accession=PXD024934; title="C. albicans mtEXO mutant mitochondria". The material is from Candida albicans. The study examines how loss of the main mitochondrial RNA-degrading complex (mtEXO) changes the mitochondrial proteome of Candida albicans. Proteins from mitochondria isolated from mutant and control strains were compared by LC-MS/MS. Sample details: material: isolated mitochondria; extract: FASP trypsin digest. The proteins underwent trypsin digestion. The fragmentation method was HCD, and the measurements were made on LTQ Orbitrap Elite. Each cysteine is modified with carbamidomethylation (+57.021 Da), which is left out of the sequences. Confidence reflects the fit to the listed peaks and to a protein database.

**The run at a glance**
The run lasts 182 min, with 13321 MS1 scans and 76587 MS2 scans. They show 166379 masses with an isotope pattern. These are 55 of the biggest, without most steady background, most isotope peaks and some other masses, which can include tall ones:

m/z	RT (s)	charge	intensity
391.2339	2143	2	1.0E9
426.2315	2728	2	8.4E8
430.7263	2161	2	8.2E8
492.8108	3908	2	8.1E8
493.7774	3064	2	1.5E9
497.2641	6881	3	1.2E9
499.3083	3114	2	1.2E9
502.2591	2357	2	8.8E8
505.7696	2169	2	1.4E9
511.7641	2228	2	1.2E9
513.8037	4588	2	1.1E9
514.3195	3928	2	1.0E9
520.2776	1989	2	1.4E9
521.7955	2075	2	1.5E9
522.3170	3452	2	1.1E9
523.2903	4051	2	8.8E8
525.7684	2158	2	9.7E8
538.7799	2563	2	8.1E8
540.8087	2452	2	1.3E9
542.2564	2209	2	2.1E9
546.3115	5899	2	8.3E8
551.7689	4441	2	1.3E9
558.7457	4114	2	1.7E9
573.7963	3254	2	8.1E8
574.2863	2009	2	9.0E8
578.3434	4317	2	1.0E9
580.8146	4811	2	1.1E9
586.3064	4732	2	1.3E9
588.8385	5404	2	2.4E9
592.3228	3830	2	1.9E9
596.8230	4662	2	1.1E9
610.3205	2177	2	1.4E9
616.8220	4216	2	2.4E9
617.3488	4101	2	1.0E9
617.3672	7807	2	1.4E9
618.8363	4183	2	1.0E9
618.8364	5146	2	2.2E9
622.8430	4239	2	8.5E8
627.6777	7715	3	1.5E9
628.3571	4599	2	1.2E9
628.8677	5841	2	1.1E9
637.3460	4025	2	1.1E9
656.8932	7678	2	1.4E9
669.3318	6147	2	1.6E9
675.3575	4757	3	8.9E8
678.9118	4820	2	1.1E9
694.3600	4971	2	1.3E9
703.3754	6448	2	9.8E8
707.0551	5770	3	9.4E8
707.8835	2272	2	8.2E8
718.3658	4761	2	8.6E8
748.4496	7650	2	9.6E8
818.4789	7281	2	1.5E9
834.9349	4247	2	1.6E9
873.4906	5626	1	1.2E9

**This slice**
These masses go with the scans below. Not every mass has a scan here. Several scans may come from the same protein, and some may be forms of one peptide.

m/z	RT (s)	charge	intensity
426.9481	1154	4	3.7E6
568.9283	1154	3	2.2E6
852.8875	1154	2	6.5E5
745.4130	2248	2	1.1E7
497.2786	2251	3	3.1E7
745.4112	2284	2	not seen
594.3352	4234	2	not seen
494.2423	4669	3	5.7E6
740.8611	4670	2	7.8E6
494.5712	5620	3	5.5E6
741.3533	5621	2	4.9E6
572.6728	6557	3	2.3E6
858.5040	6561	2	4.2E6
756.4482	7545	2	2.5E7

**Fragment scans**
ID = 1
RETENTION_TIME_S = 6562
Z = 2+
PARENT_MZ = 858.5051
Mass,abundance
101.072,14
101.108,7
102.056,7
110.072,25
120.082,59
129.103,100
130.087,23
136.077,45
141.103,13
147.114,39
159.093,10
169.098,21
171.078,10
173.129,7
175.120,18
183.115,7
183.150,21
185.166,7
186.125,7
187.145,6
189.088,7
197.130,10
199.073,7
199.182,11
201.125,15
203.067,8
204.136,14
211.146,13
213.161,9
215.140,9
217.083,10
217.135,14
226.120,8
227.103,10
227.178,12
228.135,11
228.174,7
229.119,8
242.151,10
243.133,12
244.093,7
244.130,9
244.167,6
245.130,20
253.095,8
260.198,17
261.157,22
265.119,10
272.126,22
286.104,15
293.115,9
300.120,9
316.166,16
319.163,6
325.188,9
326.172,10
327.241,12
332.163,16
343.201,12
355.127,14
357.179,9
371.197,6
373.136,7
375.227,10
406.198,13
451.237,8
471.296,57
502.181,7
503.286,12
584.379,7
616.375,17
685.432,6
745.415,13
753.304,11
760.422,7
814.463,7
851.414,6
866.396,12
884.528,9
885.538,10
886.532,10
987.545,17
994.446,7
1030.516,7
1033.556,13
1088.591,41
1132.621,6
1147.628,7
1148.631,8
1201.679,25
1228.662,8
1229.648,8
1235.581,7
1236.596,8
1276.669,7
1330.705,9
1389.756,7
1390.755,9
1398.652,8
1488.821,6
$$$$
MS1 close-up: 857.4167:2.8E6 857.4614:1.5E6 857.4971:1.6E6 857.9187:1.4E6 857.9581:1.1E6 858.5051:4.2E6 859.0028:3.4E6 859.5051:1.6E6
Fragment annotation:
a1 101.108
E immonium 102.056
y1-H2O 129.103
y1-NH3 130.087
Y immonium 136.077
y1 147.114
b2-NH3 211.146
b2 228.174
y2-NH3 244.130
y2 261.157
int(PLN) 325.188
b3 327.241
int(YLE) 406.198
y4 471.296
y5 584.379
y6 685.432
y7 814.463
b8-H2O 884.528
b8-H2O iso1 885.538
b10 1132.621
y10 1147.628
y10 iso1 1148.631
b11-NH3 1228.662
y11 1276.669
y12 1389.756
y12 iso1 1390.755
y13 1488.821
ID: KVVIEGYLETLPLNK 99%
From: Thioesterase domain-containing protein (CAALFM_C205170WA, Q59ZH1)

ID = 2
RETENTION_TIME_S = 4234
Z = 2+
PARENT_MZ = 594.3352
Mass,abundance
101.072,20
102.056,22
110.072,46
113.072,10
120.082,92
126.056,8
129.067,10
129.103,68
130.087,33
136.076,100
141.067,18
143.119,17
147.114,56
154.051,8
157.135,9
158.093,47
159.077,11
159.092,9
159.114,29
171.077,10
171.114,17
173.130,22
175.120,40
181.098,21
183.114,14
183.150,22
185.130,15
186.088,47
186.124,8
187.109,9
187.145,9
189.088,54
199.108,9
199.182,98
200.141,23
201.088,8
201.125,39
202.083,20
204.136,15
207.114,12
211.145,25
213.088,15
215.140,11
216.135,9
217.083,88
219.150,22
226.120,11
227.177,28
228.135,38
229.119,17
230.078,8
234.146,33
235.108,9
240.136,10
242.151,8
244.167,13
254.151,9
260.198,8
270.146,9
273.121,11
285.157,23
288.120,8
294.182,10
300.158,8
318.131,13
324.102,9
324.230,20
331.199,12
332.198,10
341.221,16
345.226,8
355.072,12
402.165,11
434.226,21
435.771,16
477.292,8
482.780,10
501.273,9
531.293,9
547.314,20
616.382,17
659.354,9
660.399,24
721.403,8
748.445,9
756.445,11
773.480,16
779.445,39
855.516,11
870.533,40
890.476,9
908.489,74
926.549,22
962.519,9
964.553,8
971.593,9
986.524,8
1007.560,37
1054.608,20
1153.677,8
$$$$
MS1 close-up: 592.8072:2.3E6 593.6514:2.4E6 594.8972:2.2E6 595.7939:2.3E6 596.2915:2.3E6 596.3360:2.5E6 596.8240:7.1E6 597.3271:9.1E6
Fragment annotation:
E immonium 102.056
y1-H2O 129.103
y1-NH3 130.087
y1 147.114
a2 189.088
y2-H2O 216.135
b2 217.083
y2 234.146
int(AES) 288.120
b3 318.131
int(PLL) 324.230
y4 434.226
y8^2 435.771
y9-H2O^2 477.292
y5 547.314
y6 660.399
y7 773.480
y8 870.533
ID: SETPLLIAESK 99%
From: Thioesterase domain-containing protein (CAALFM_C205170WA, Q59ZH1)
Looks chimeric with: LINSAEVQAVVRPAGEK (3+), giving b2 227.177, b3 341.221, y5 501.273, y7 756.445, y9 926.549, y10 1054.608, y11 1153.677

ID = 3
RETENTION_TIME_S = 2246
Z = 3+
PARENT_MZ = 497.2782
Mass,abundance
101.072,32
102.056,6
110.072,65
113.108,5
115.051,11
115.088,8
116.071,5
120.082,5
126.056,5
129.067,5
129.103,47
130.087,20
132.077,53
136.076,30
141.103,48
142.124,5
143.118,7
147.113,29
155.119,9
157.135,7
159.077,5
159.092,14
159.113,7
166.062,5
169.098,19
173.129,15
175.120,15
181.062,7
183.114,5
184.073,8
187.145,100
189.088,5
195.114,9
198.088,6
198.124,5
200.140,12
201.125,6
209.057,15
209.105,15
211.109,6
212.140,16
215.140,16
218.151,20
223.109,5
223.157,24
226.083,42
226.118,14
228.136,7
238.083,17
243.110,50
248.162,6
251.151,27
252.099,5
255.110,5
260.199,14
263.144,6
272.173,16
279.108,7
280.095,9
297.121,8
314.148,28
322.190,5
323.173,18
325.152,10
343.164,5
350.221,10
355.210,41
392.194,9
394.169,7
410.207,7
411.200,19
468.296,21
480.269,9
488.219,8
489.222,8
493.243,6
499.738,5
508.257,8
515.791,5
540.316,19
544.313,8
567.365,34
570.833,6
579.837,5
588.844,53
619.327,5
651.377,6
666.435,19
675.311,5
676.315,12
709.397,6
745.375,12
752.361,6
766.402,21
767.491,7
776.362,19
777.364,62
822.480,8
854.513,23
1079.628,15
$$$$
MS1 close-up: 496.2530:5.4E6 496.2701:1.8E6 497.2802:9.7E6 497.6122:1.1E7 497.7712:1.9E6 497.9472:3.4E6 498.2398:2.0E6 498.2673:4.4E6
Fragment annotation:
Q immonium 101.072
H immonium 110.072
y1-H2O 129.103
y1-NH3 130.087
y1 147.113
y2-H2O 200.140
y2-NH3 201.125
y2 218.151
b2-NH3 226.083
b2 243.110
b3-NH3 297.121
b3 314.148
int(LHA) 322.190
int(PPQ) 323.173
int(VLH) 350.221
y3 355.210
int(PPQS) 410.207
b4 411.200
y4 468.296
b5 508.257
y10^2 540.316
y5 567.365
y11-H2O^2 579.837
y11^2 588.844
y6 666.435
y8 854.513
y10 1079.628
ID: NQAPPQSTVVLHAK 99%
From: Thioesterase domain-containing protein (CAALFM_C205170WA, Q59ZH1)

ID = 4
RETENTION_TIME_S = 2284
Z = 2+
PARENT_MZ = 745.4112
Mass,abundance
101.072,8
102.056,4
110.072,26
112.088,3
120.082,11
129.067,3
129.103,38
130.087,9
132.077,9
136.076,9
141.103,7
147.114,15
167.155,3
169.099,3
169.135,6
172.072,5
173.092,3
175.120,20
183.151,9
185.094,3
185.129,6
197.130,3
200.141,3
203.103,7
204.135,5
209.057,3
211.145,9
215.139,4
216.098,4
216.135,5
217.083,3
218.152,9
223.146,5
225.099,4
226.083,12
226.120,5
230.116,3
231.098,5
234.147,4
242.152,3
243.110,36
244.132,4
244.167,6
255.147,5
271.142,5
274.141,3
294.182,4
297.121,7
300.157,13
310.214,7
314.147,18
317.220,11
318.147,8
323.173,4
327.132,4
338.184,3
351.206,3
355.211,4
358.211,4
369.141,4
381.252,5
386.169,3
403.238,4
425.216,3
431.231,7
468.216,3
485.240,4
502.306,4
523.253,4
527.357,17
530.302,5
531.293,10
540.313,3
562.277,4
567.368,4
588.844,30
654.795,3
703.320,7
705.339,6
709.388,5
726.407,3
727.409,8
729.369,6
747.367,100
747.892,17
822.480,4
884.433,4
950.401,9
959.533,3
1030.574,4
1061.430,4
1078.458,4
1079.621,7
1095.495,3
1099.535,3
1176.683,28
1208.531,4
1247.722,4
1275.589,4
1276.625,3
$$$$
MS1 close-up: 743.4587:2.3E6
Same neutral mass as scan 3, in a different charge state. The peaks in common include scan 3's b3, y1, y2, y3, y5, y10, y10^2 and y11^2.
Fragment annotation:
Q immonium 101.072
H immonium 110.072
y1-H2O 129.103
y1-NH3 130.087
y1 147.114
y2-H2O 200.141
y2 218.152
b2-H2O 225.099
b2-NH3 226.083
b2 243.110
b3-NH3 297.121
b3 314.147
int(PPQ) 323.173
y3-NH3 338.184
y3 355.211
y10^2 540.313
y5 567.368
y11^2 588.844
b7-H2O 705.339
y10 1079.621
y11 1176.683
y12 1247.722
ID: NQAPPQSTVVLHAK 99%
From: Thioesterase domain-containing protein (CAALFM_C205170WA, Q59ZH1)

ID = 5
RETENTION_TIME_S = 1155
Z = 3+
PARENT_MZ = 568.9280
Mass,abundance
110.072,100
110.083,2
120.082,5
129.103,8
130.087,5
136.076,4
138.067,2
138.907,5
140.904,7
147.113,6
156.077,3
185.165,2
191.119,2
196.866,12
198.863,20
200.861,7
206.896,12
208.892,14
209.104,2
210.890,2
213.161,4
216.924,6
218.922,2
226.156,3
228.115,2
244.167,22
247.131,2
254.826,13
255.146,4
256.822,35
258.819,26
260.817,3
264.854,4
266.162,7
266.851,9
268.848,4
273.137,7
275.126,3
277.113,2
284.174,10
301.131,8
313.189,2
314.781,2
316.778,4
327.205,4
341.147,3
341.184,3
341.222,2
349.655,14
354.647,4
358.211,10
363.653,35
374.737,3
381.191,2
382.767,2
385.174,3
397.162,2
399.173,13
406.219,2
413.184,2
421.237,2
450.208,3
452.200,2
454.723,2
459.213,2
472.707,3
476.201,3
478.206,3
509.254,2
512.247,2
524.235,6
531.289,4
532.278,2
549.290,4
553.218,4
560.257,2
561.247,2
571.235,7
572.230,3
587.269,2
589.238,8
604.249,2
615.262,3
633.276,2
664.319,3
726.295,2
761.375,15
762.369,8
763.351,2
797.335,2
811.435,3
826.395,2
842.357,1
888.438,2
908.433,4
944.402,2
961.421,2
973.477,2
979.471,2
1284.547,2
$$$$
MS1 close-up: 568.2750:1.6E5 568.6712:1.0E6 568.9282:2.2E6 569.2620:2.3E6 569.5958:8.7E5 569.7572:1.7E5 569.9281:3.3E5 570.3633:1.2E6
Fragment annotation:
H immonium 110.072
F immonium 120.082
y1-H2O 129.103
y1-NH3 130.087
Y immonium 136.076
y1 147.113
int(HA) 209.104
int(HH-CO) 247.131
y2-H2O 266.162
a2 273.137
int(HH) 275.126
y2 284.174
b2 301.131
int(PDQ) 341.147
b6-H2O^2 354.647
b6^2 363.653
y6^2 381.191
b3-H2O 397.162
b7^2 399.173
y3 421.237
y7^2 454.723
b8^2 472.707
int(PDQH) 478.206
y4 549.290
a5 561.247
b5-H2O 571.235
b5 589.238
int(PDQHH) 615.262
y5 664.319
b6 726.295
y6 761.375
b7 797.335
y7 908.433
b8 944.402
y8 979.471
b11 1284.547
ID: HYNSSHAFPDQHHK 99%
From: Thioesterase domain-containing protein (CAALFM_C205170WA, Q59ZH1)

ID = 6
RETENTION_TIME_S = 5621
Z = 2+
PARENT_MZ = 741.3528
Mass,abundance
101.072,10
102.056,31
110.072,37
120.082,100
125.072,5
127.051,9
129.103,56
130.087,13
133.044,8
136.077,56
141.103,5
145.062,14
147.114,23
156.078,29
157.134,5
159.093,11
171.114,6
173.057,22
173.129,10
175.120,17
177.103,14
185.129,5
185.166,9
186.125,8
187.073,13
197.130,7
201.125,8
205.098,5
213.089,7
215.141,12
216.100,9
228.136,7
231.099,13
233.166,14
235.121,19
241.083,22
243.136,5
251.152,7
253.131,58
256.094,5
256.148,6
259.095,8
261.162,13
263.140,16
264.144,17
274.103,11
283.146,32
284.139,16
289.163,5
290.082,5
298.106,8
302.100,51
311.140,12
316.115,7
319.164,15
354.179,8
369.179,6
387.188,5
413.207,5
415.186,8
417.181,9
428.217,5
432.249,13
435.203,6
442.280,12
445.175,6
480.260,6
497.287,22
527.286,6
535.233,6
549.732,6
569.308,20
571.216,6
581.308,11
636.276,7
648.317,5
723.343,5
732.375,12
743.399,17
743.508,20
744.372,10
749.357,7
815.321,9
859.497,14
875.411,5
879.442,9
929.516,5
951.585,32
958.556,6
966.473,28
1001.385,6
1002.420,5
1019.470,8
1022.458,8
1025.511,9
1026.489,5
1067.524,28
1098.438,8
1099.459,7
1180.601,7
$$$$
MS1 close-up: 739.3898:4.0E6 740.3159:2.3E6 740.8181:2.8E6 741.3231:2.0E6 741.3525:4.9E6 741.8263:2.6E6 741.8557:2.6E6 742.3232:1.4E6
Fragment annotation:
E immonium 102.056
H immonium 110.072
F immonium 120.082
y1-H2O 129.103
y1-NH3 130.087
Y immonium 136.077
a2 145.062
y1 147.114
b2 173.057
a3 274.103
b3 302.100
y3 319.164
a4 387.188
b4 415.186
y4 432.249
int(SFYH) 535.233
y5 569.308
y6 732.375
y7 879.442
y8 966.473
y9 1067.524
y10 1180.601
ID: N[Deamidated]GELTSFYHLGDK 98%
From: Thioesterase domain-containing protein (CAALFM_C205170WA, Q59ZH1)

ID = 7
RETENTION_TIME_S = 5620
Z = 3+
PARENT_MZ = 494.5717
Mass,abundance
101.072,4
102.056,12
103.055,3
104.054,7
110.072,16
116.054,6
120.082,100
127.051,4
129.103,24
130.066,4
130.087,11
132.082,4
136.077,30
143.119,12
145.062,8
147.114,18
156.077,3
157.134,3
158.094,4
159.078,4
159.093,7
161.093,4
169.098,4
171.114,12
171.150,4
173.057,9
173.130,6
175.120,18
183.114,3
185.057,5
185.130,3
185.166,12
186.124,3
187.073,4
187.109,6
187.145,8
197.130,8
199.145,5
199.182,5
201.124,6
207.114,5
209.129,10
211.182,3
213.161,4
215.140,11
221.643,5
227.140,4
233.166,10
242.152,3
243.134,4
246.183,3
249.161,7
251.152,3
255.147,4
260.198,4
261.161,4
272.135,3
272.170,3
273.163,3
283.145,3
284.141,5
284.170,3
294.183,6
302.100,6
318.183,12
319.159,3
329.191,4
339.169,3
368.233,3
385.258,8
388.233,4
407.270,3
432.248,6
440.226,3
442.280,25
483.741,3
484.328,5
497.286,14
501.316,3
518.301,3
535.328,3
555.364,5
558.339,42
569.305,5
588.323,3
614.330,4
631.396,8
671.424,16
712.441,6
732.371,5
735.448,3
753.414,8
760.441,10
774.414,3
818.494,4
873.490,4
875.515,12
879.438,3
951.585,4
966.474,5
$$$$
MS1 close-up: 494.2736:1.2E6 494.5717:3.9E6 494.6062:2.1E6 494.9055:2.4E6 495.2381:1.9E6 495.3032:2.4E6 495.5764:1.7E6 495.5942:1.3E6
The same neutral mass as scan 6, in a different charge state and at about the same time. Recurring here: that scan's b2, b3, y1, y4, y5, y6, y7 and y8.
Fragment annotation:
E immonium 102.056
H immonium 110.072
F immonium 120.082
y1-H2O 129.103
y1-NH3 130.087
Y immonium 136.077
a2 145.062
y1 147.114
b2 173.057
b3 302.100
y4 432.248
y7^2 440.226
y8^2 483.741
y5 569.305
y6 732.371
y7 879.438
y8 966.474
ID: N[Deamidated]GELTSFYHLGDK 80%
From: Thioesterase domain-containing protein (CAALFM_C205170WA, Q59ZH1), if the peptide is right

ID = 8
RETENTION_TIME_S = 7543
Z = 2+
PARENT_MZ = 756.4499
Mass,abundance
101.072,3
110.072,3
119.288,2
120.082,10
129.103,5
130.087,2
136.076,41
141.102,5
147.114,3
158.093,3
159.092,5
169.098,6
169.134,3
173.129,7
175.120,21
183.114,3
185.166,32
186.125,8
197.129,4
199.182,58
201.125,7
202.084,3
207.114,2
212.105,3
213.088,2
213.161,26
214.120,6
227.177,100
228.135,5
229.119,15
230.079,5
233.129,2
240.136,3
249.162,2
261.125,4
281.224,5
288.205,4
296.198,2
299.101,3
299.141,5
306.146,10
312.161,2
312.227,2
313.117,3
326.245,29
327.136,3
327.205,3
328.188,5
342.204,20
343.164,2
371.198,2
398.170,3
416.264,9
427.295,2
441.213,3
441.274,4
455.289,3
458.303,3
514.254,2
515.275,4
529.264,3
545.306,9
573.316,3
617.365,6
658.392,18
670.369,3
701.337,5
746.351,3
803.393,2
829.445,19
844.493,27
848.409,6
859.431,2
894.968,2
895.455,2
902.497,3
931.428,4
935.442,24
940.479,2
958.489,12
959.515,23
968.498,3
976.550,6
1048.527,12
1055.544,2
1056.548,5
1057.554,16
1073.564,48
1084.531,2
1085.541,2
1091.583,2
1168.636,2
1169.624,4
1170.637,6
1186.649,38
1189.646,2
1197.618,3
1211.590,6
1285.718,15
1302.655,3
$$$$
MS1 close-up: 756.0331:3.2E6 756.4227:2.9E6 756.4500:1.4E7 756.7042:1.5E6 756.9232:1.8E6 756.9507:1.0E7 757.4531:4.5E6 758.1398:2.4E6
Fragment annotation:
Q immonium 101.072
y1-NH3 158.093
y1 175.120
int(LV-CO) 185.166
a2 199.182
int(ND-CO) 202.084
int(LV) 213.161
b2 227.177
int(IN) 228.135
int(ND) 230.079
y2 288.205
b3 326.245
int(VIN) 327.205
int(IND) 343.164
y3 416.264
y4 545.306
y5 658.392
y7 844.493
y8 959.515
y9-H2O 1055.544
y9 1073.564
y10-H2O 1168.636
y10-NH3 1169.624
y10 1186.649
y11 1285.718
ID: LLVINDSVLEQIR 99%
From: Thioesterase domain-containing protein (CAALFM_C205170WA, Q59ZH1)
Looks chimeric with: IDLLVEPDVLTER (2+), giving b2 229.119, b3 342.204, b4 455.289, y5 617.365, y7 829.445, y8 958.489, y9 1057.554, y10 1170.637

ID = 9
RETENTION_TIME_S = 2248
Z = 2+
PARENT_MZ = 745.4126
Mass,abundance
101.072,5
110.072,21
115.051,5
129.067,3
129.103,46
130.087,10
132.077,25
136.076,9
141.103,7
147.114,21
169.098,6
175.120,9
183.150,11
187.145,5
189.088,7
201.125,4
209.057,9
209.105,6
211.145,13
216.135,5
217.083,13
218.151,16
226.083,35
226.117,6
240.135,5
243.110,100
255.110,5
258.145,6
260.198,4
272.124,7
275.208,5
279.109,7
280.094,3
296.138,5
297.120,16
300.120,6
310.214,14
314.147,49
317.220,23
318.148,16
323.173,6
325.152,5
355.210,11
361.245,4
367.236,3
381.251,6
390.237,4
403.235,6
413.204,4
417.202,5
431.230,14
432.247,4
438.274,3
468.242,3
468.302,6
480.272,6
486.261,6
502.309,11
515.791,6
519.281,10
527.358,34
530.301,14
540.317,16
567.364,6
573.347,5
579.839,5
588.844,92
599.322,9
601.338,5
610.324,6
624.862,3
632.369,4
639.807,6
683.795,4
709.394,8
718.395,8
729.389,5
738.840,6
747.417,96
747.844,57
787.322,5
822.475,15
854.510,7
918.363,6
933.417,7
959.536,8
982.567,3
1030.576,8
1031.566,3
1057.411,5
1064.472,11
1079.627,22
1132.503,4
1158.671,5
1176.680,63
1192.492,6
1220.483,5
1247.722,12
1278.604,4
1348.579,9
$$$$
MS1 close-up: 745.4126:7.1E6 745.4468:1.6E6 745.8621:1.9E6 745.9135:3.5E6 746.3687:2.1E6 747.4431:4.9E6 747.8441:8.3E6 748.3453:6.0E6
Same neutral mass as scan 3, at another charge and at about the same time. Shared peaks include scan 3's y1, y2, y3, y5, y8, y10, y10^2 and y11^2.
Fragment annotation:
Q immonium 101.072
H immonium 110.072
y1-H2O 129.103
y1-NH3 130.087
int(AP-CO) 141.103
y1 147.114
int(AP) 169.098
int(ST) 189.088
y2-NH3 201.125
int(HA) 209.105
y2 218.151
b2-NH3 226.083
b2 243.110
b3-H2O 296.138
b3-NH3 297.120
b3 314.147
int(PPQ) 323.173
y3 355.210
y10^2 540.317
y5 567.364
y11-H2O^2 579.839
y11^2 588.844
int(PPQSTV) 610.324
y8 854.510
y9 982.567
y10 1079.627
y11-H2O 1158.671
y11 1176.680
y12 1247.722
ID: NQAPPQSTVVLHAK 99%
From: Thioesterase domain-containing protein (CAALFM_C205170WA, Q59ZH1)

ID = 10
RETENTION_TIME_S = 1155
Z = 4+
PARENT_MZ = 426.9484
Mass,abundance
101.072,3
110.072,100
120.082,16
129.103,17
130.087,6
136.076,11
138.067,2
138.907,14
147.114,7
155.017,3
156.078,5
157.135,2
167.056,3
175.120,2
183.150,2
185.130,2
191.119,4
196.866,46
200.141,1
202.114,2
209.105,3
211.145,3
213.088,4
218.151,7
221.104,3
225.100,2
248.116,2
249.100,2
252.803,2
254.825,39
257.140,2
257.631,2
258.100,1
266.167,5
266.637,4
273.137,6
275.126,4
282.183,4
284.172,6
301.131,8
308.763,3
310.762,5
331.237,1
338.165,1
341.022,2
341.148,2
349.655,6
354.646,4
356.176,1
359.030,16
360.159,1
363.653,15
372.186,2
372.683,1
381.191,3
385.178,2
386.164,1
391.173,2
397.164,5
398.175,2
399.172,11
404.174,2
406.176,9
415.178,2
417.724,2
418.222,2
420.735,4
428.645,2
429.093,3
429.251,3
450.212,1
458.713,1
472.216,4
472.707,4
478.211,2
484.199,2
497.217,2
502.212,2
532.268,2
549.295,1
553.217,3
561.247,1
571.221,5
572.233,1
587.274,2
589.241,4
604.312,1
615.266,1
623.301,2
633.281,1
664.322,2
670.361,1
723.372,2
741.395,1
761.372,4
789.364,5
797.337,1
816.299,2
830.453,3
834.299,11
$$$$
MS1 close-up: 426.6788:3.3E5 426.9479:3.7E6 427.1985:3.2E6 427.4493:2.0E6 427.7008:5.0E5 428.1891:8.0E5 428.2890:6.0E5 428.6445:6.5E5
Same neutral mass as scan 5, in a different charge state and at about the same time. The peaks in common include scan 5's b7^2, b8^2, y1, y2, y4, y5, y6 and y6^2.
Fragment annotation:
Q immonium 101.072
H immonium 110.072
F immonium 120.082
y1-H2O 129.103
y1-NH3 130.087
Y immonium 136.076
y1 147.114
int(HA) 209.105
int(PD) 213.088
int(SH) 225.100
y4-NH3^2 266.637
a2 273.137
int(HH) 275.126
y2 284.172
b2 301.131
int(PDQ) 341.148
b6-H2O^2 354.646
int(HAF) 356.176
int(FPD) 360.159
b6^2 363.653
y6-H2O^2 372.186
y6-NH3^2 372.683
y6^2 381.191
b10^3 386.164
b3-H2O 397.164
b7^2 399.172
b3 415.178
b8^2 472.707
int(PDQH) 478.211
b4-H2O 484.199
b4 502.212
y4-NH3 532.268
y4 549.295
a5 561.247
b5-H2O 571.221
b5 589.241
int(PDQHH) 615.266
y5 664.322
y6 761.372
b7 797.337
ID: HYNSSHAFPDQHHK 99%
From: Thioesterase domain-containing protein (CAALFM_C205170WA, Q59ZH1)

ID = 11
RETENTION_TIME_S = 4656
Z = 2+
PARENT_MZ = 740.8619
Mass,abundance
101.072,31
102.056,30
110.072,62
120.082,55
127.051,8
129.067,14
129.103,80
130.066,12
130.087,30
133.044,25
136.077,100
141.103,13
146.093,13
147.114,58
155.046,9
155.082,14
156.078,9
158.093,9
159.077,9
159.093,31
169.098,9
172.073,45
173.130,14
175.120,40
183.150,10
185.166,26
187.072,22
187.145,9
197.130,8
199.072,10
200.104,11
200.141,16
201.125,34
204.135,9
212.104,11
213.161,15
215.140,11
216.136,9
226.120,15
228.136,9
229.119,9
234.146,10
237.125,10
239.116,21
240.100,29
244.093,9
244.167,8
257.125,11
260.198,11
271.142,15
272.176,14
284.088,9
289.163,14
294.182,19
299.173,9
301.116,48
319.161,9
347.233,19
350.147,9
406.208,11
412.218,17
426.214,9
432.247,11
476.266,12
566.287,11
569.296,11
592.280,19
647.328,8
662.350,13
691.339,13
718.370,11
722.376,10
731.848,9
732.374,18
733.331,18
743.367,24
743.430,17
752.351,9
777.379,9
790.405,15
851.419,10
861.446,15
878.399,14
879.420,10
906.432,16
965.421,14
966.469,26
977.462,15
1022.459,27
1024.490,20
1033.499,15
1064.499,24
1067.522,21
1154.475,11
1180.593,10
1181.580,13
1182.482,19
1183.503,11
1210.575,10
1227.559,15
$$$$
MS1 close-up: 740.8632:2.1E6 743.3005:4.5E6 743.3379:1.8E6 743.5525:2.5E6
Compared with scan 6, this peptide measures about 0.98 Da lighter. Shared peaks include scan 6's y1, y3, y4, y5, y6, y8, y9 and y10. Shifted by that mass: scan 6's b2 to 172.073, b3 to 301.116.
Fragment annotation:
E immonium 102.056
H immonium 110.072
F immonium 120.082
y1-H2O 129.103
y1-NH3 130.087
Y immonium 136.077
y1 147.114
b2-NH3 155.046
b2 172.073
b3-NH3 284.088
b3 301.116
y3 319.161
y4 432.247
y5 569.296
prec-H2O^2 731.848
y6 732.374
y7 879.420
y8 966.469
y9 1067.522
y10 1180.593
ID: NGELTSFYHLGDK 99%
From: Thioesterase domain-containing protein (CAALFM_C205170WA, Q59ZH1)

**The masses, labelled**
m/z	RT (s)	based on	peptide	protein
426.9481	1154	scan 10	HYNSSHAFPDQHHK	Thioesterase domain-containing protein (Q59ZH1)
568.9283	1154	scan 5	HYNSSHAFPDQHHK	Thioesterase domain-containing protein (Q59ZH1)
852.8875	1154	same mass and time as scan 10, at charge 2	HYNSSHAFPDQHHK	Thioesterase domain-containing protein (Q59ZH1)
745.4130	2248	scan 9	NQAPPQSTVVLHAK	Thioesterase domain-containing protein (Q59ZH1)
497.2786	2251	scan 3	NQAPPQSTVVLHAK	Thioesterase domain-containing protein (Q59ZH1)
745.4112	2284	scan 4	NQAPPQSTVVLHAK	Thioesterase domain-containing protein (Q59ZH1)
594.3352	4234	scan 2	SETPLLIAESK	Thioesterase domain-containing protein (Q59ZH1)
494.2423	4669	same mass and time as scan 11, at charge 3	NGELTSFYHLGDK	Thioesterase domain-containing protein (Q59ZH1)
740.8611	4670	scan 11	NGELTSFYHLGDK	Thioesterase domain-containing protein (Q59ZH1)
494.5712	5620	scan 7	N[Deamidated]GELTSFYHLGDK (uncertain)	Thioesterase domain-containing protein (Q59ZH1), if the peptide is right
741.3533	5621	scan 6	N[Deamidated]GELTSFYHLGDK	Thioesterase domain-containing protein (Q59ZH1)
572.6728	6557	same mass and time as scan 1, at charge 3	KVVIEGYLETLPLNK	Thioesterase domain-containing protein (Q59ZH1)
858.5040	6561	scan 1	KVVIEGYLETLPLNK	Thioesterase domain-containing protein (Q59ZH1)
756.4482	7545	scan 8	LLVINDSVLEQIR	Thioesterase domain-containing protein (Q59ZH1)

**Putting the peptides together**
- Scans 1, 2, 3, 4, 5, 6, 8, 9, 10 and 11: 6 peptides of Thioesterase domain-containing protein (CAALFM_C205170WA, Q59ZH1). These scans cover residues 36-48, 64-77, 103-115, 160-173 and 181-206 of its 223 residues. Scan 7 may belong here too.